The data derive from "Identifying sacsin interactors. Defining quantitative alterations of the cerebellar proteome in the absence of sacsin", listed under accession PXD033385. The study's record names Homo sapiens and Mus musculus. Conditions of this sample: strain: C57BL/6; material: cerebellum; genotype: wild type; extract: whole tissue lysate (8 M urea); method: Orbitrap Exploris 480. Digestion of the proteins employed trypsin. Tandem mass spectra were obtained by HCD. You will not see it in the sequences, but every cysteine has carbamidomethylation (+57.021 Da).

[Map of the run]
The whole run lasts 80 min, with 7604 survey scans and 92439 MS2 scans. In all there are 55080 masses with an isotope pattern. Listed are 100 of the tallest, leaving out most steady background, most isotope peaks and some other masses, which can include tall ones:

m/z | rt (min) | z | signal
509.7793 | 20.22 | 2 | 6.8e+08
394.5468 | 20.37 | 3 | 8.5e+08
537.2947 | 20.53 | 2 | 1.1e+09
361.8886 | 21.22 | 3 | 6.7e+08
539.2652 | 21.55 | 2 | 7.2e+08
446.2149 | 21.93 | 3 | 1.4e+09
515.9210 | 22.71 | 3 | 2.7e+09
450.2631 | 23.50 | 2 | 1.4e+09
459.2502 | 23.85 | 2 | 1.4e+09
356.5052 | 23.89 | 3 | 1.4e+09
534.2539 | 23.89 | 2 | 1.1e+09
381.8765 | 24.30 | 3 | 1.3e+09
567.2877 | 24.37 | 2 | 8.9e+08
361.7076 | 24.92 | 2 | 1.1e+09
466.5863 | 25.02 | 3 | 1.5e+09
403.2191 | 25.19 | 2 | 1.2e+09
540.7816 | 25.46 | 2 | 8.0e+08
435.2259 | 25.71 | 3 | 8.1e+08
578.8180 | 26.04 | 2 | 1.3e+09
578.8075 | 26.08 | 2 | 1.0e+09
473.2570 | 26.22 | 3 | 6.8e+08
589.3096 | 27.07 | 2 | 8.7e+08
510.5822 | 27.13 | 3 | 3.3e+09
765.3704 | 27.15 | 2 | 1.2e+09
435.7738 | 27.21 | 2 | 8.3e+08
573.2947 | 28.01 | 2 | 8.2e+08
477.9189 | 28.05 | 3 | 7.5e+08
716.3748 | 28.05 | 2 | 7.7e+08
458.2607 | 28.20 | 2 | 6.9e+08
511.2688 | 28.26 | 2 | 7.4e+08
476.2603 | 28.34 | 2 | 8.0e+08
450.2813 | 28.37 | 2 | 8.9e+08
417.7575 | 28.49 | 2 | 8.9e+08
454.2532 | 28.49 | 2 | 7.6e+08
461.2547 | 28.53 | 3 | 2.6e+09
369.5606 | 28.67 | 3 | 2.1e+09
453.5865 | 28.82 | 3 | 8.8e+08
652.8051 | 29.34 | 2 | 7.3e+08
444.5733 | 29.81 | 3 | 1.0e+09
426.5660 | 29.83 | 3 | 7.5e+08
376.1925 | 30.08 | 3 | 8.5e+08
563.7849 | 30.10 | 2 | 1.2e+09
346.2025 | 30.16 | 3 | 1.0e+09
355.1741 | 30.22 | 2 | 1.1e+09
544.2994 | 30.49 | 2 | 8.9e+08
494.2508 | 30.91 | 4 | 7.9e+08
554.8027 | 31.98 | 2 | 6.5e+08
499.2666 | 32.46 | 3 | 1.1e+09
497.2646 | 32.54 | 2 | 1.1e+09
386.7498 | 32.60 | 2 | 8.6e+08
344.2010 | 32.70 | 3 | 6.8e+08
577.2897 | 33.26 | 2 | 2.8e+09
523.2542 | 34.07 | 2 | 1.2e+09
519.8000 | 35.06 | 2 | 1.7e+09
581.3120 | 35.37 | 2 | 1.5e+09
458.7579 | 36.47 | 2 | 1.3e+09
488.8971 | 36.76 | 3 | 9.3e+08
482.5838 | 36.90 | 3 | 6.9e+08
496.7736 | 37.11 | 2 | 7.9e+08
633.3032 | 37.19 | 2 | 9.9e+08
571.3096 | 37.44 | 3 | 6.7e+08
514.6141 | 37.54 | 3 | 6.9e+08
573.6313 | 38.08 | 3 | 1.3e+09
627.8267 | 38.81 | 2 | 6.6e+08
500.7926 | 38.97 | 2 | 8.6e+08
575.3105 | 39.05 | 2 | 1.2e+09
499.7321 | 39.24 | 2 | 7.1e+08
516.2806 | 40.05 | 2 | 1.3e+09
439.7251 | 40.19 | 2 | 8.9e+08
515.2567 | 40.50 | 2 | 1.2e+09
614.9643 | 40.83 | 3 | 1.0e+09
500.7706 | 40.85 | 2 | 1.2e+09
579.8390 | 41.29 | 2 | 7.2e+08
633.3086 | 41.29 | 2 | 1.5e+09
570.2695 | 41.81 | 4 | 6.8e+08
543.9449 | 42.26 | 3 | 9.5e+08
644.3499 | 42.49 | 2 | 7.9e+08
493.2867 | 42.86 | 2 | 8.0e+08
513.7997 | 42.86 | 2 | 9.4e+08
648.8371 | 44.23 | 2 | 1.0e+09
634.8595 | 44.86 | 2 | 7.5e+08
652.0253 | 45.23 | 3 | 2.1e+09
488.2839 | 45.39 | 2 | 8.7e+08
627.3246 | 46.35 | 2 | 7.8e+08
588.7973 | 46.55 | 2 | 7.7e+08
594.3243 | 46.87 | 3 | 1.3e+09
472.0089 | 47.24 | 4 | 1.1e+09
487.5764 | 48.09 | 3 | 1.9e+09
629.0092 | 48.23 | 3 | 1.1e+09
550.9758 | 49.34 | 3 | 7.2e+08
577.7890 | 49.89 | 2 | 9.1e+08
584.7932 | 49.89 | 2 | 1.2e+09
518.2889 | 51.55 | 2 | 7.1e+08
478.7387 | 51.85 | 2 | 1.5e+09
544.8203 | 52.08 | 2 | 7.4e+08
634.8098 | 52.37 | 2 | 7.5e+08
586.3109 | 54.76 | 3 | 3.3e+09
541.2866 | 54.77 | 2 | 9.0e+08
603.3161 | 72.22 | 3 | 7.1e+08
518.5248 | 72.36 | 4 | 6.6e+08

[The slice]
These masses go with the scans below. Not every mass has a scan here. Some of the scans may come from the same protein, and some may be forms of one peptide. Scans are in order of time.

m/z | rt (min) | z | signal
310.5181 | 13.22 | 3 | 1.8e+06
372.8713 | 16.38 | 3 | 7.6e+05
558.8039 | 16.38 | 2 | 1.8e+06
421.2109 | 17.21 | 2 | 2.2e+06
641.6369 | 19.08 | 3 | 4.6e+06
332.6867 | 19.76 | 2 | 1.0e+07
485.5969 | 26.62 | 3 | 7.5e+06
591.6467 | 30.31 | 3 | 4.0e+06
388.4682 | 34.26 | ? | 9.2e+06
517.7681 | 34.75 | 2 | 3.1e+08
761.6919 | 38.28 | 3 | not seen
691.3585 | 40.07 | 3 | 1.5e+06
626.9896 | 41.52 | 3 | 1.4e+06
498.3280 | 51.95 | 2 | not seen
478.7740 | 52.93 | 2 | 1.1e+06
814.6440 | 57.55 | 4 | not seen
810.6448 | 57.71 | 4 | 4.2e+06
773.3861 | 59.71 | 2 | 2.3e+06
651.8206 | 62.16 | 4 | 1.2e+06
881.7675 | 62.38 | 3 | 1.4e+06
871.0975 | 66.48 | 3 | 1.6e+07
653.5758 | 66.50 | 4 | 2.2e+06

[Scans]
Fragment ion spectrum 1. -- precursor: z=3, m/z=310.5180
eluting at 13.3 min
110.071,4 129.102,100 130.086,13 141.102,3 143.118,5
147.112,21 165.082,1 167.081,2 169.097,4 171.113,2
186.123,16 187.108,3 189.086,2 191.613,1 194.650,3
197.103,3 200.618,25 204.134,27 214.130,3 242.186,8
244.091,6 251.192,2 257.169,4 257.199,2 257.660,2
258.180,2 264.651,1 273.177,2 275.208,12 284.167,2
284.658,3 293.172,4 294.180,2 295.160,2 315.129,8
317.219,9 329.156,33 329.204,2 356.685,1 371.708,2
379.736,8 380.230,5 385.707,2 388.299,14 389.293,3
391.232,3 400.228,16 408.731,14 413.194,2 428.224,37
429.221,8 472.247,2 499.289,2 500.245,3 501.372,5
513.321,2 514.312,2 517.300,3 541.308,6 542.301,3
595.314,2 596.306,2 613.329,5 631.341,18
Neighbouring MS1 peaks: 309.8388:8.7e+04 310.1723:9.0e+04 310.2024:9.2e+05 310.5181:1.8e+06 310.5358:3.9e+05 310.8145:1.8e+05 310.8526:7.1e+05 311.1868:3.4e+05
Fragment annotation:
- y1, 147.112
- y2, 204.134
- y3, 317.219
- y5, 517.300
- y6, 631.341
- y8^2+, 408.731
- b2, 171.113
- b6, 613.329
- y1-H2O, 129.102
- y1-NH3, 130.086
- y2-H2O, 186.123
- y2-NH3, 187.108
- y5-H2O, 499.289
- y7-NH3^2+, 371.708
- b3-H2O^2+, 141.102
- b6-H2O, 595.314
- b6-NH3, 596.306
- a2, 143.118
- internal NEA, 315.129
Call: LGKNEAIGK [99%]

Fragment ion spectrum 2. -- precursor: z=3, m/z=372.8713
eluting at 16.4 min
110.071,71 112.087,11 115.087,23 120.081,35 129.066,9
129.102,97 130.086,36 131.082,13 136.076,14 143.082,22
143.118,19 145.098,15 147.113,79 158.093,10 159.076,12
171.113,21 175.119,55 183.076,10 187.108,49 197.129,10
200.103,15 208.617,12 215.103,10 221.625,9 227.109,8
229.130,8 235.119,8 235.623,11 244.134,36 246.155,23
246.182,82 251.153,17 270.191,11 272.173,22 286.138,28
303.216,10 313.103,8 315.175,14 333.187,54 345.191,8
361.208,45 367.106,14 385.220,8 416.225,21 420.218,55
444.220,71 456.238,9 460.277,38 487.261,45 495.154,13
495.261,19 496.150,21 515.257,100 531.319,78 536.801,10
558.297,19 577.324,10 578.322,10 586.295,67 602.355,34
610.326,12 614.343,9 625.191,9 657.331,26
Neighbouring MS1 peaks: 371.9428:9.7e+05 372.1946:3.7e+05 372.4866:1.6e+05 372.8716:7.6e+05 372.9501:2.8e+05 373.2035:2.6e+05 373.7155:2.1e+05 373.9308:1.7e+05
Fragment annotation:
- y1, 147.113
- y2, 246.182
- y3, 361.208
- y4, 460.277
- y5, 531.319
- y6, 602.355
- b4, 444.220
- b5, 515.257
- b6, 586.295
- b7, 657.331
- y1-H2O, 129.102
- y1-NH3, 130.086
- a3, 345.191
- a4, 416.225
- a5, 487.261
- a6, 558.297
- internal AVD, 286.138
- imm. R-NH3, 112.087
Call: SREAAAAVDVK [99%]

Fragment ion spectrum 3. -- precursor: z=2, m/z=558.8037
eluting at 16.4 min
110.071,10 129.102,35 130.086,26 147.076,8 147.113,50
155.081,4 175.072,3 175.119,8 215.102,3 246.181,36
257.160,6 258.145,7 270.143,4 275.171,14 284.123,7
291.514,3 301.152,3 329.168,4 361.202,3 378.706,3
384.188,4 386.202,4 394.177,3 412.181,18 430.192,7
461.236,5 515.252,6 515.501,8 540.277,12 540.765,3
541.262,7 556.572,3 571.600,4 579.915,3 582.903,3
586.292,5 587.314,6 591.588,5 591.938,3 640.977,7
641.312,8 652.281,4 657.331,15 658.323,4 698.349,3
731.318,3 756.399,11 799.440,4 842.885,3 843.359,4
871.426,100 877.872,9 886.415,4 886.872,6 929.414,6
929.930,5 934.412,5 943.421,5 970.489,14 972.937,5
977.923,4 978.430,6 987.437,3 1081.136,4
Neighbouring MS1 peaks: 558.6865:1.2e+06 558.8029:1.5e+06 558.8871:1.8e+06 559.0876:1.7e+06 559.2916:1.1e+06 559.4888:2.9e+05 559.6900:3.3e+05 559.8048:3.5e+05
The same neutral mass as scan 2, at another charge and at about the same time. Recurring here: scan 2's b5, b6, b7, y1 and y2.
Fragment annotation:
- y1, 147.113
- y2, 246.181
- b5, 515.252
- b6, 586.292
- b7, 657.331
- b7^2+, 329.168
- b8, 756.399
- b8^2+, 378.706
- b9, 871.426
- b10, 970.489
- y1-H2O, 129.102
- y1-NH3, 130.086
- internal VD, 215.102
Call: SREAAAAVDVK [99%]

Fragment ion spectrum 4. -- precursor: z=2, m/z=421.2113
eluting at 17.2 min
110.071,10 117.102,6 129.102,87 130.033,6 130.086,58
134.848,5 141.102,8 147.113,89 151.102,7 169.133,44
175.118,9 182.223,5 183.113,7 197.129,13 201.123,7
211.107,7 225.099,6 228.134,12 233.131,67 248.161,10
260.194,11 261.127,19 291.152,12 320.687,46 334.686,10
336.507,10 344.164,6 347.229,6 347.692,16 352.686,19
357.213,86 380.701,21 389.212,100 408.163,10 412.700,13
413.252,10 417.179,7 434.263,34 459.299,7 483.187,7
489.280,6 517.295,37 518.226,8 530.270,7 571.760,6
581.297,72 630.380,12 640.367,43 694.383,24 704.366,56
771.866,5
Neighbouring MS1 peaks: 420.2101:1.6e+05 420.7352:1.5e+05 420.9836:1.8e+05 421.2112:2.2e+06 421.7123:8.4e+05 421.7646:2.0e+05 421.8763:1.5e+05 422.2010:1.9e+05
Fragment annotation:
- y1, 147.113
- y2, 260.194
- y3, 347.229
- y4, 434.263
- y5, 581.297
- y5^2+, 291.152
- y6, 694.383
- y6^2+, 347.692
- b2, 261.127
- b3, 408.163
- y1-H2O, 129.102
- y1-NH3, 130.086
- y6-CH4SO, 630.380
- b2-CH4SO, 197.129
- b3-CH4SO, 344.164
- b5-CH4SO, 518.226
- a2, 233.131
- prec-CH4SO^2+, 389.212
- prec-NH3^2+, 412.700
Call: M[Oxidation]LM[Oxidation]SSIK [99%]

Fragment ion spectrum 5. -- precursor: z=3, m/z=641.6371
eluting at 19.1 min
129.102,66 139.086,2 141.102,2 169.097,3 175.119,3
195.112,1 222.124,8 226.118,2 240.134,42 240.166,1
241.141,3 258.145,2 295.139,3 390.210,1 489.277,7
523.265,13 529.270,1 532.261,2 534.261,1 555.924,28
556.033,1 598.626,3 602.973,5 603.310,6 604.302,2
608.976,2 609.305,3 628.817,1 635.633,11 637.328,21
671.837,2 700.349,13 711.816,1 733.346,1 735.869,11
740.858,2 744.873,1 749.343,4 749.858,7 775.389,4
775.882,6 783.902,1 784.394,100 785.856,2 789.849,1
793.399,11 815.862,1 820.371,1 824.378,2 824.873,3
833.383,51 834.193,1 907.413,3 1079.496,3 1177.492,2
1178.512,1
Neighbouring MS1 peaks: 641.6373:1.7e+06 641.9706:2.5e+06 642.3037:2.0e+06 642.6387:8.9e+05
Fragment annotation:
- y1, 175.119
- y3, 390.210
- y4, 489.277
- y5, 604.302
- y6, 733.346
- y7, 820.371
- y8, 907.413
- y9^2+, 532.261
- y11^2+, 637.328
- y13^2+, 749.343
- y15^2+, 833.383
- y15^3+, 555.924
- y16^3+, 598.626
- b2, 258.145
- y11-NH3^2+, 628.817
- y12-H3PO4^2+, 671.837
- y12-H2O^2+, 711.816
- y13-H3PO4^2+, 700.349
- y14-H3PO4^2+, 735.869
- y15-H3PO4^2+, 784.394
- y15-H2O^2+, 824.378
- y15-NH3^2+, 824.873
- b2-H2O, 240.134
- b3-H2O^2+, 169.097
- prec-H3PO4^3+, 608.976
- prec-H2O^3+, 635.633
- internal PAG, 226.118
- prec-H3PO4^3+ 13C, 609.305
Call: EKPAGS[Phospho]PIRSSEDVSQR [99%]

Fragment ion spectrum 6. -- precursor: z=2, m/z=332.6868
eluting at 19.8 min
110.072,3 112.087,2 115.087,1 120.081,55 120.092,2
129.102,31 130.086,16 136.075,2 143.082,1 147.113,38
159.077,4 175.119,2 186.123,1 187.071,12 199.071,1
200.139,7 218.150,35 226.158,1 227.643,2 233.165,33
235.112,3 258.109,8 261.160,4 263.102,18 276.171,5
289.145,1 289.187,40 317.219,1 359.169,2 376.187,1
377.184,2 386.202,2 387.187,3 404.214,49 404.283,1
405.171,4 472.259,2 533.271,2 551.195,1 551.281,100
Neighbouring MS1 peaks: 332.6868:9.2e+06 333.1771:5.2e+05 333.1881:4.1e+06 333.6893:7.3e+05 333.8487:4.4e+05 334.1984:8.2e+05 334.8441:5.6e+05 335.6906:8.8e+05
Fragment annotation: none
Call: no confident match

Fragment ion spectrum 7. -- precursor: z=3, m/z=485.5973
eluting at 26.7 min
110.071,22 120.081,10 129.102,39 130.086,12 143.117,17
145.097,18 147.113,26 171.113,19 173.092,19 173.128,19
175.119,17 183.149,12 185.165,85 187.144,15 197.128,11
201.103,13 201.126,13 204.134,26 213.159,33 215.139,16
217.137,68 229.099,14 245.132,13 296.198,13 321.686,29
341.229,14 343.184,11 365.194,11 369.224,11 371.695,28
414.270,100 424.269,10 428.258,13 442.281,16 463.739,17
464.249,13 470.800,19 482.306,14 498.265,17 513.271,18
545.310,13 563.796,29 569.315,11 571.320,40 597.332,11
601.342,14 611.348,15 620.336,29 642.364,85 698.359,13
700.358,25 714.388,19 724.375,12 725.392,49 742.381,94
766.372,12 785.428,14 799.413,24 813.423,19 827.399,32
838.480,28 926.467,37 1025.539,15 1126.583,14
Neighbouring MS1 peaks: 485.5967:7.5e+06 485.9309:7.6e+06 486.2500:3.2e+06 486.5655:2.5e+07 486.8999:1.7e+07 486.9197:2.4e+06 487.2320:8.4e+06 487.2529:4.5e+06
Fragment annotation:
- y1, 147.113
- y2, 204.134
- y4, 414.270
- y5, 545.310
- y6, 642.364
- y6^2+, 321.686
- b3, 341.229
- b4, 442.281
- b5, 571.320
- b6^2+, 343.184
- b7, 742.381
- b7^2+, 371.695
- b8, 813.423
- y1-H2O, 129.102
- y1-NH3, 130.086
- b4-H2O, 424.269
- b7-H2O, 724.375
- a7, 714.388
- a8, 785.428
Call: RIATENGAPMPLGK [99%]
Likely also present: IVITVVEEHERK/3 at m/z 484.61, with b2 213.159, y4 569.315, y5 698.359, y6 827.399, y7 926.467, y8 1025.539, y9 1126.583

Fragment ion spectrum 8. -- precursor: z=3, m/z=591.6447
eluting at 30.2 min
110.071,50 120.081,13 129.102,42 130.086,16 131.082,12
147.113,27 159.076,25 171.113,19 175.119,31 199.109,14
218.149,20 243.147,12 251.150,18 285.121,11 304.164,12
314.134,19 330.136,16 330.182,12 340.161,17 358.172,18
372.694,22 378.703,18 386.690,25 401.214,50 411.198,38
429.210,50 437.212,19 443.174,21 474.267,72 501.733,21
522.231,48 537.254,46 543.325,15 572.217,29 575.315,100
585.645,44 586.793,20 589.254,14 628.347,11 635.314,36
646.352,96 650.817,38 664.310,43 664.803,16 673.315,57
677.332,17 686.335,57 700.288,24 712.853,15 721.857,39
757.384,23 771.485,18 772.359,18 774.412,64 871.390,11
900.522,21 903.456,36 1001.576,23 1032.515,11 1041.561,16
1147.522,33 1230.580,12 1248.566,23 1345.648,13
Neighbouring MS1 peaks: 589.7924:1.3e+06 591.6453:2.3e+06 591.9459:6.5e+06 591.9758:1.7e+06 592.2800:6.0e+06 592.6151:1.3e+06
Fragment annotation:
- y1, 147.113
- y2, 218.149
- y8, 771.485
- y9, 900.522
- y10, 1001.576
- b4, 522.231
- b5, 635.314
- b6, 772.359
- b6^2+, 386.690
- b7^2+, 437.212
- b8^2+, 501.733
- b9^2+, 537.254
- b10^2+, 586.793
- b11^2+, 650.817
- b12^2+, 686.335
- b13^2+, 721.857
- y1-H2O, 129.102
- y1-NH3, 130.086
- b12-H2O^2+, 677.332
- b13-H2O^2+, 712.853
- prec-H2O^3+, 585.645
- imm. H, 110.071
Call: YRSDIHTEAVQAALAK [99%]

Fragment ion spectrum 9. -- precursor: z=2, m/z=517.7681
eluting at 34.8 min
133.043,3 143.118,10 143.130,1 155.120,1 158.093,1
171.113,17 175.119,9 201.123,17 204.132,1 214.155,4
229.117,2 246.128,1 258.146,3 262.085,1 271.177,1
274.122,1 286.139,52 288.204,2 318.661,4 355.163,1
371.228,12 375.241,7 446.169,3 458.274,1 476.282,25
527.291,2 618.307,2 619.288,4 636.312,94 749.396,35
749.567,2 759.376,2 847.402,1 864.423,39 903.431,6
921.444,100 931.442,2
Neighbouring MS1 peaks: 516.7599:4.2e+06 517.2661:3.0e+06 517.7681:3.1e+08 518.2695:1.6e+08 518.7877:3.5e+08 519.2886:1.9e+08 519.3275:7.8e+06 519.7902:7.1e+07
Fragment annotation:
- y1, 175.119
- y2, 288.204
- y4, 476.282
- y5, 636.312
- y5^2+, 318.661
- y6, 749.396
- y7, 864.423
- y8, 921.444
- b2, 171.113
- b3, 286.139
- y1-NH3, 158.093
- y2-NH3, 271.177
- y4-H2O, 458.274
- y5-H2O, 618.307
- y5-NH3, 619.288
- y7-NH3, 847.402
- y8-H2O, 903.431
- a2, 143.118
- a3, 258.146
- internal SL, 201.123
- internal DI, 229.117
- internal IC-CO, 246.128
- internal CT, 262.085
- internal IC, 274.122
- internal GDIC, 446.169
- imm. C(cam), 133.043
Call: LGDICTSLR [99%]

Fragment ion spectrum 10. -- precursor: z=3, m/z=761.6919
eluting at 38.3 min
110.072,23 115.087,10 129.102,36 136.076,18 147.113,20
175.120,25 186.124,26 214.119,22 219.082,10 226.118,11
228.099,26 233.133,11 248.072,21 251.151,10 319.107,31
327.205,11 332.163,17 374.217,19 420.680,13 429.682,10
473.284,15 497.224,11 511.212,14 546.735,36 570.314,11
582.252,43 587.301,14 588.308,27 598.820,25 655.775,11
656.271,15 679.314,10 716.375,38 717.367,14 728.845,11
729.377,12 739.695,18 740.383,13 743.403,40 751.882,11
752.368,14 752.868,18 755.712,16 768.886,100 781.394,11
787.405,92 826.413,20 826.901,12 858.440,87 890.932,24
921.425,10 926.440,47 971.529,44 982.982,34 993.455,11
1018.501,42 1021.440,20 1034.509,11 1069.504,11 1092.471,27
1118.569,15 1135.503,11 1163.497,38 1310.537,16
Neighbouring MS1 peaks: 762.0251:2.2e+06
Fragment annotation:
- y1, 175.120
- y10^2+, 598.820
- y13^2+, 768.886
- y14^2+, 826.413
- y15^2+, 890.932
- y16^2+, 926.440
- y17^2+, 982.982
- y18^2+, 1018.501
- b2, 248.072
- b3, 319.107
- imm. H, 110.072
Call: SCALAEDPQDLRDGFQHPAR [90%]

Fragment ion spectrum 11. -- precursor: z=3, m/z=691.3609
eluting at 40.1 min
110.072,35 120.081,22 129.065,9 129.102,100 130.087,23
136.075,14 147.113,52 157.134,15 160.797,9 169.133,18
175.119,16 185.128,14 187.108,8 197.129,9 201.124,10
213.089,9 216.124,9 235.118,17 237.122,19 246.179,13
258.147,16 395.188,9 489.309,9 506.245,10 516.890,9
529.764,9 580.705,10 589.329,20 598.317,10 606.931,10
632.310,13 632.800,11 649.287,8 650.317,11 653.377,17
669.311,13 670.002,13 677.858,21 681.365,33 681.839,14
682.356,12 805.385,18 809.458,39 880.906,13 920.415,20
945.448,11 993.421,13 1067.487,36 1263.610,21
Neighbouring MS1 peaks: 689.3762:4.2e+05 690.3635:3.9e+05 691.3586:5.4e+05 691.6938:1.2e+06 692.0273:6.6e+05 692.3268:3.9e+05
Fragment annotation:
- y1, 147.113
- y4, 506.245
- y7, 805.385
- y8, 920.415
- y9, 1067.487
- y11, 1263.610
- y11^2+, 632.310
- b6, 681.365
- b7, 809.458
- y1-H2O, 129.102
- y1-NH3, 130.087
- y2-H2O, 258.147
- imm. F, 120.081
Call: QRPEGIKPVFDLGETEEK [90%]

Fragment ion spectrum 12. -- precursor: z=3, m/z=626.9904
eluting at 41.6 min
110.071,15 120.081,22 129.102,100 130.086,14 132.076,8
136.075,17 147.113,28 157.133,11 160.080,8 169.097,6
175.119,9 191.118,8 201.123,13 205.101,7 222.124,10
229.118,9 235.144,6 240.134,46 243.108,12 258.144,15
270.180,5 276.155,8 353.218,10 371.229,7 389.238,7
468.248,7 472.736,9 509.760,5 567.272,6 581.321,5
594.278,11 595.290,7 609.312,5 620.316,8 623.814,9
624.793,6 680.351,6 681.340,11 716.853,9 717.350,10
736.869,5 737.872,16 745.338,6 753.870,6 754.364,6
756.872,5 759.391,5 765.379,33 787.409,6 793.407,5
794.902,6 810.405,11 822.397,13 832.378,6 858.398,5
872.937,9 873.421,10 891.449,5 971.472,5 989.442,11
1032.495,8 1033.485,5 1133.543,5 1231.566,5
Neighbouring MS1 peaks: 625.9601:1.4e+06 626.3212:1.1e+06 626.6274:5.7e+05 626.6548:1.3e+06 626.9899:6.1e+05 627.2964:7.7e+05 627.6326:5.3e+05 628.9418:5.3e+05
Fragment annotation: none
Call: no peptide assigned

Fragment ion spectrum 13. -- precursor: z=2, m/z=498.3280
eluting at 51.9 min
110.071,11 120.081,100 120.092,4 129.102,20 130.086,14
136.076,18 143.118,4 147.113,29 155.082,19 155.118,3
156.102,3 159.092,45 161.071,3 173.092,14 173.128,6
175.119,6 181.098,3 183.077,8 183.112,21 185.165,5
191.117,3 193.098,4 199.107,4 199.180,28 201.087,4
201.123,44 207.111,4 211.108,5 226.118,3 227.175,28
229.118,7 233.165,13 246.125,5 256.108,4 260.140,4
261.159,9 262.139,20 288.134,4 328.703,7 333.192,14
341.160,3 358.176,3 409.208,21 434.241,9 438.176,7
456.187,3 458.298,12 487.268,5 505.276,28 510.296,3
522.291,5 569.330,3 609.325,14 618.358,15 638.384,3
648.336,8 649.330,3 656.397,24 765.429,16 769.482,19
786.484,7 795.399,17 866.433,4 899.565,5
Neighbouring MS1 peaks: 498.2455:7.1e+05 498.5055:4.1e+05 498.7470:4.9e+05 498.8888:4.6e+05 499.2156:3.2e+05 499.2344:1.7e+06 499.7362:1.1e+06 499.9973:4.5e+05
Fragment annotation:
- y1, 147.113
- y4, 458.298
- y6, 656.397
- y6^2+, 328.703
- y7, 769.482
- b2, 227.175
- y1-H2O, 129.102
- y1-NH3, 130.086
- y6-H2O, 638.384
- a2, 199.180
- internal PTPTI, 510.296
Call: LLLPTPTIK [65%]; alternatively something else [35%]

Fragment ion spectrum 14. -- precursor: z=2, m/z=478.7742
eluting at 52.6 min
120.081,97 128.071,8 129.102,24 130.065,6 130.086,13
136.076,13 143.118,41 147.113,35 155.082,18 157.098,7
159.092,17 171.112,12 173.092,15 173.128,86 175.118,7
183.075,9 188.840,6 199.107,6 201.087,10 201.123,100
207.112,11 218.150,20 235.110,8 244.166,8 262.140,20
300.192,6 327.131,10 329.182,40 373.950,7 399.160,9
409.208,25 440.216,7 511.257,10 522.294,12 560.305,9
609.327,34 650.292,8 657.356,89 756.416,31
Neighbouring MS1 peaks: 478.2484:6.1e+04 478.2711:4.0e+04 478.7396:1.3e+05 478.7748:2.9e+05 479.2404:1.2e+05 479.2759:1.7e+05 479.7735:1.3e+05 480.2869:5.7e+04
Fragment annotation: none
Call: no reliable match

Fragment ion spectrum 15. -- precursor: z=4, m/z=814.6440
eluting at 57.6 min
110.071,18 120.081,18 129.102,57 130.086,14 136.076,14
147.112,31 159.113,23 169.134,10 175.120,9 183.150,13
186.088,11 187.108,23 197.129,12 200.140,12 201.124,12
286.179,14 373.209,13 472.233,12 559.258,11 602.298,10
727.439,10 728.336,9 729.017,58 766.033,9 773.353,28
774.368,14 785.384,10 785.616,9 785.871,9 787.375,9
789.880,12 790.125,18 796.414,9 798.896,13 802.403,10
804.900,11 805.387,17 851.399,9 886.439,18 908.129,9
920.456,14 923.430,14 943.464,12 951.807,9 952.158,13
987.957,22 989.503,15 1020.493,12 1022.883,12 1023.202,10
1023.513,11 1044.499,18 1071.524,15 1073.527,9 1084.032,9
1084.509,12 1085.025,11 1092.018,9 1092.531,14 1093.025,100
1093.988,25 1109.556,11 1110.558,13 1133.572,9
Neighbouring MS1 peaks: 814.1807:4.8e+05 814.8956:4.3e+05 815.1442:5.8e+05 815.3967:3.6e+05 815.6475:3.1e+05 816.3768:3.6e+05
Fragment annotation:
- y1, 147.112
- y3, 373.209
- y3^2+, 187.108
- y15^2+, 923.430
- y16^2+, 987.957
- y17^2+, 1044.499
- y18^2+, 1093.025
- y18^3+, 729.017
- y26^3+, 1020.493
- y27^4+, 789.880
- b2, 197.129
- b5, 559.258
- b7, 773.353
- b8, 886.439
- b9, 943.464
- b10, 1071.524
- y1-H2O, 129.102
- y1-NH3, 130.086
- y18-H2O^2+, 1084.032
- y18-NH3^2+, 1084.509
- a2, 169.134
- internal GQ, 186.088
- internal TV, 201.124
- y27^4+ 13C, 790.125
Call: VPM[Oxidation]NTVDLGQPIEEW[Oxidation]RDLQGGEKEEPEK [30%]; alternatively something else [70%]

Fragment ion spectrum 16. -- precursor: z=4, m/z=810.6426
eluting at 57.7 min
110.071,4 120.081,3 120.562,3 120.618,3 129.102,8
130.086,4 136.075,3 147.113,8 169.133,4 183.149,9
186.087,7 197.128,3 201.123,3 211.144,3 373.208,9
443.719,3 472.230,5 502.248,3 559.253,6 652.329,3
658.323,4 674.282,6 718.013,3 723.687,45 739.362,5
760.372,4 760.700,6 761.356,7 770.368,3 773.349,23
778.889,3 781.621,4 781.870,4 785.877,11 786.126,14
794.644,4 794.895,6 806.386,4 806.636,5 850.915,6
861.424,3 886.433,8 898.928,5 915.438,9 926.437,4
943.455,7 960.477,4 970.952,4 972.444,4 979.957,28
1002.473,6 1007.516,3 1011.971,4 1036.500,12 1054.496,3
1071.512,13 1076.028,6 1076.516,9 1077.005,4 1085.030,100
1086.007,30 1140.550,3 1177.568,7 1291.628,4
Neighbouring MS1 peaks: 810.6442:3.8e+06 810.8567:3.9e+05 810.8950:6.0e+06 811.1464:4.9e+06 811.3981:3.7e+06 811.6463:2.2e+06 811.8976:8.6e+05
Fragment annotation:
- y1, 147.113
- y3, 373.208
- y4, 502.248
- y9, 1002.473
- y14^2+, 850.915
- y15^2+, 915.438
- y16^2+, 979.957
- y17^2+, 1036.500
- y18^2+, 1085.030
- y18^3+, 723.687
- y20^2+, 1177.568
- y22^2+, 1291.628
- y22^3+, 861.424
- y27^4+, 785.877
- b2, 197.128
- b5, 559.253
- b6, 658.323
- b7, 773.349
- b8, 886.433
- b9, 943.455
- b10, 1071.512
- y1-H2O, 129.102
- y1-NH3, 130.086
- y16-H2O^2+, 970.952
- y18-H2O^2+, 1076.028
- y18-NH3^2+, 1076.516
- y19-NH3^2+, 1140.550
- b9-NH3, 926.437
- b10-CH4SO, 1007.516
- b10-NH3, 1054.496
- a2, 169.133
- prec-CH4SO^4+, 794.644
- prec-NH3^4+, 806.386
- internal PI-CO, 183.149
- internal GQ, 186.087
- internal TV, 201.123
- internal PI, 211.144
- internal EWR, 472.230
- internal PM[Oxidation]NTVD, 674.282
- y27^4+ 13C, 786.126
- prec-CH4SO^4+ 13C, 794.895
- prec-NH3^4+ 13C, 806.636
Call: VPM[Oxidation]NTVDLGQPIEEWRDLQGGEKEEPEK [95%]

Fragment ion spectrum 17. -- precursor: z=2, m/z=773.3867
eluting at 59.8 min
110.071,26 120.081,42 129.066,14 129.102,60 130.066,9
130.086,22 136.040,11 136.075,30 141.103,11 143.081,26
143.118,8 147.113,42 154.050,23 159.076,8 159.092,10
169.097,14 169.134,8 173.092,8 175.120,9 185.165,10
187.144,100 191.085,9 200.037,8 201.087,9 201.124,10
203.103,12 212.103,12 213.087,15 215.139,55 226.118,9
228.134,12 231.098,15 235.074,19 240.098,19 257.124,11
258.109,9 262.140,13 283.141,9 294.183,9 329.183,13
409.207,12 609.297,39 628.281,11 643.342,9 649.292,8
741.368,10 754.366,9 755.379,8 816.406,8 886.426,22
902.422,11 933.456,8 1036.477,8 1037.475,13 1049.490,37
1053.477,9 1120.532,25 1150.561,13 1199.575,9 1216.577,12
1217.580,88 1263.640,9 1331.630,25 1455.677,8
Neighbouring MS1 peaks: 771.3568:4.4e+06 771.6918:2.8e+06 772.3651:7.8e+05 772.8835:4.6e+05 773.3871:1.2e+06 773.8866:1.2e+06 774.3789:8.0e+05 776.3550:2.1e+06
Fragment annotation: none
Call: no peptide assigned

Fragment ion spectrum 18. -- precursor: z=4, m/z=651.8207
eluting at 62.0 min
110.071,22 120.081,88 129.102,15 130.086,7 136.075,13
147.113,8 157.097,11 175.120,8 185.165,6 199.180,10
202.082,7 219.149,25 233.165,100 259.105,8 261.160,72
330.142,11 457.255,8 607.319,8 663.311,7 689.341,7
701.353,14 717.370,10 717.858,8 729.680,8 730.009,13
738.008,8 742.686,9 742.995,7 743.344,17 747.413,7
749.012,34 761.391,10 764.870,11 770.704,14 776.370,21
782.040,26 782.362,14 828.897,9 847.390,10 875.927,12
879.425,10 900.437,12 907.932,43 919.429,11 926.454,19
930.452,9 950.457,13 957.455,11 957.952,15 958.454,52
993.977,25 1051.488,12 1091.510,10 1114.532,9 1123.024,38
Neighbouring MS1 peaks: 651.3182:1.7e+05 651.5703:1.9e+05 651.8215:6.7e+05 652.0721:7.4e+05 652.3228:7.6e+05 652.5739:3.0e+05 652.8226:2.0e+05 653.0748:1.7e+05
Fragment annotation:
- y1, 175.120
- y4, 457.255
- y6, 717.370
- y8, 919.429
- y13^2+, 828.897
- y14^2+, 879.425
- y15^2+, 907.932
- y16^2+, 958.454
- y17^2+, 993.977
- y19^3+, 730.009
- y20^2+, 1123.024
- y20^3+, 749.012
- y21^3+, 782.040
- b2, 261.160
- y16-CH4SO^2+, 926.454
- a2, 233.165
- internal VG-CO, 129.102
- internal VG, 157.097
- internal SN, 202.082
- internal GSN, 259.105
- internal GSNA, 330.142
- imm. H, 110.071
- imm. F, 120.081
Call: IFVGSNATGTELRHW[Oxidation]SDM[Oxidation]LANPR [55%]; alternatively IFVGSNATGTELRH[Oxidation]WSDM[Oxidation]LANPR [20%]; alternatively something else [25%]
These differ only in where the modification sits.

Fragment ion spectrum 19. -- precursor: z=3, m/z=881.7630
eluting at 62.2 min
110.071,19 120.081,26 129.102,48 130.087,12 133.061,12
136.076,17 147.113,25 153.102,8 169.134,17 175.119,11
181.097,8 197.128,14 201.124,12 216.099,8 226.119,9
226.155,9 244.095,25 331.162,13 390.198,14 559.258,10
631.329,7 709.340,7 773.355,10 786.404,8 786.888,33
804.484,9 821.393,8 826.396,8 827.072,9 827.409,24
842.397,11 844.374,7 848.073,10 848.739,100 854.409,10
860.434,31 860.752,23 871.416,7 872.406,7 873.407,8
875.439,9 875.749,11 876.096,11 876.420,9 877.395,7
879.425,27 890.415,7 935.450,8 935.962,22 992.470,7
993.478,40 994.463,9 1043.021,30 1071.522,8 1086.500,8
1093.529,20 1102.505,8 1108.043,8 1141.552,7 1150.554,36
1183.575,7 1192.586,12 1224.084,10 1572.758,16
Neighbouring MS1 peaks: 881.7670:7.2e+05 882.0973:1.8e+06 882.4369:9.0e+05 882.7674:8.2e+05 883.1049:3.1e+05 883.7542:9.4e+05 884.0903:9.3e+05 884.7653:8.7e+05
Compared with scan 16, the neutral mass is about 596.27 Da lighter. The peaks in common include that scan's b2, b5, b7, b10 and y1. Shifted by that mass, divided by the ion's charge: that scan's y18^2+ to 786.888 (y13^2+ here), y20^2+ to 879.425 (y15^2+ here), y22^2+ to 993.478 (y17^2+ here).
Fragment annotation:
- y1, 147.113
- y4, 390.198
- y6, 631.329
- y13, 1572.758
- y13^2+, 786.888
- y15^2+, 879.425
- y16^2+, 935.962
- y17^2+, 993.478
- y18^2+, 1043.021
- y19^2+, 1093.529
- y20^2+, 1150.554
- y21^2+, 1224.084
- y22^3+, 848.739
- b2, 197.128
- b5, 559.258
- b7, 773.355
- b10, 1071.522
- y1-H2O, 129.102
- y1-NH3, 130.087
- y14-NH3^2+, 842.397
- y20-H2O^2+, 1141.552
- a2, 169.134
- prec-CH4SO^3+, 860.434
- prec-H2O^3+, 875.749
- prec-NH3^3+, 876.096
- internal GGE, 244.095
- internal PIEEW[Oxidation]R, 827.409
Call: VPM[Oxidation]NTVDLGQPIEEW[Oxidation]RDLQGGEK [60%]; alternatively VPM[Oxidation]NTVDLGQP[Oxidation]IEEWRDLQGGEK [15%]; alternatively something else [25%]
These differ only in where the modification sits.

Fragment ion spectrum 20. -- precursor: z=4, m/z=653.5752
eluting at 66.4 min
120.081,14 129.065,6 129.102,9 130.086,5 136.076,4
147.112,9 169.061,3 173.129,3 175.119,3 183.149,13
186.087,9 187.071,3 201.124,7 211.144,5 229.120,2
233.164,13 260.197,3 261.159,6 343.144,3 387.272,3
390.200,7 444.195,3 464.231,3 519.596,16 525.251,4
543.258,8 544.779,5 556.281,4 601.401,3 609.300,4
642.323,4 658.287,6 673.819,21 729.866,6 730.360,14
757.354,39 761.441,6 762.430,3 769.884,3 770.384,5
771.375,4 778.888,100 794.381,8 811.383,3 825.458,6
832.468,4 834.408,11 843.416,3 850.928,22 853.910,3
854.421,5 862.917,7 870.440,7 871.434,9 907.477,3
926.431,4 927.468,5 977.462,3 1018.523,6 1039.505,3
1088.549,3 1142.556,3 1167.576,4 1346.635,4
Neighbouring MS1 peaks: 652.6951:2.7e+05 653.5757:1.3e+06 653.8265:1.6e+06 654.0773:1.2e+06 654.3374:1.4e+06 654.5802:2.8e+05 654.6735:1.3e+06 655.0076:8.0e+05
Fragment annotation:
- y1, 147.112
- y4, 390.200
- y9, 1088.549
- y9^2+, 544.779
- y10^2+, 609.300
- y11, 1346.635
- y11^2+, 673.819
- y12^2+, 730.360
- y13^2+, 778.888
- y13^3+, 519.596
- y15^2+, 871.434
- y20^2+, 1142.556
- b5, 543.258
- b6, 642.323
- b7, 757.354
- b8, 870.440
- b9, 927.468
- y1-H2O, 129.102
- y1-NH3, 130.086
- y13-H2O^2+, 769.884
- y13-NH3^2+, 770.384
- y14-NH3^2+, 834.408
- y15-NH3^2+, 862.917
- b5-H2O, 525.251
- internal GE-H2O, 169.061
- internal TV-CO, 173.129
- internal PI-CO, 183.149
- internal GQ, 186.087
- internal GE, 187.071
- internal TV, 201.124
- internal PI, 211.144
- internal DL, 229.120
- internal PMN, 343.144
- internal PMNT, 444.195
- internal PMNTVD, 658.287
Call: VPMNTVDLGQPIEEWRDLQGGEK [99%]

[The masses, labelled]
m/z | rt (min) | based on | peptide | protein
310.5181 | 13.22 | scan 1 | LGKNEAIGK | Syt2
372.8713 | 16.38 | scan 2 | SREAAAAVDVK | Dip2b
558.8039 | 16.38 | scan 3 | SREAAAAVDVK | Dip2b
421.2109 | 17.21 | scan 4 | M[Oxidation]LM[Oxidation]SSIK | Impa1
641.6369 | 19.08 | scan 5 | EKPAGS[Phospho]PIRSSEDVSQR | Madd
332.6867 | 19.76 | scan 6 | not assigned | -
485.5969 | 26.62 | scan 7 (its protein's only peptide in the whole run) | RIATENGAPMPLGK | SVOP (rests on one peptide)
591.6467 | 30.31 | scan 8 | YRSDIHTEAVQAALAK | Dip2b
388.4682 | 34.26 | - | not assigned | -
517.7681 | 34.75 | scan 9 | LGDICTSLR | Syt2
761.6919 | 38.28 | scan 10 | SCALAEDPQDLRDGFQHPAR | Ccar1
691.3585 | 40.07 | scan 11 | QRPEGIKPVFDLGETEEK | Madd
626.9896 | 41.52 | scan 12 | not assigned | -
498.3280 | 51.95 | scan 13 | LLLPTPTIK (uncertain) | Ccar1, if the peptide is right
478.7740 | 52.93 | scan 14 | not assigned | -
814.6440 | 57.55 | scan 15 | VPM[Oxidation]NTVDLGQPIEEW[Oxidation]RDLQGGEKEEPEK (only a guess) | Syt2, if the peptide is right
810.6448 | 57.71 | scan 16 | VPM[Oxidation]NTVDLGQPIEEWRDLQGGEKEEPEK | Syt2
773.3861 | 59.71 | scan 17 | not assigned | -
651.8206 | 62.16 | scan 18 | IFVGSNATGTELRHW[Oxidation]SDM[Oxidation]LANPR (uncertain) | Syt2, if the peptide is right
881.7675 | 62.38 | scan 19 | VPM[Oxidation]NTVDLGQPIEEW[Oxidation]RDLQGGEK (uncertain) | Syt2, if the peptide is right
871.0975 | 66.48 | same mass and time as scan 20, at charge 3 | VPMNTVDLGQPIEEWRDLQGGEK | Syt2
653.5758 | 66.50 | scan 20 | VPMNTVDLGQPIEEWRDLQGGEK | Syt2

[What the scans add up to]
- Scans 1, 9, 16 and 20: 4 peptides of Synaptotagmin-2 (Syt2, P46097). These scans cover residues 246-282 and 368-376 of its 422 residues. Scans 15, 18 and 19 may belong here too.
- Scans 2, 3 and 8: 2 peptides of Disco-interacting protein 2 homolog B (Dip2b, Q3UH60). These scans cover residues 97-112 and 1113-1123 of its 1574 residues.
- Scans 5 and 11: 2 peptides of MAP kinase-activating death domain protein (Madd, Q80U28). These scans cover residues 1137-1154 and 1261-1277 of its 1577 residues.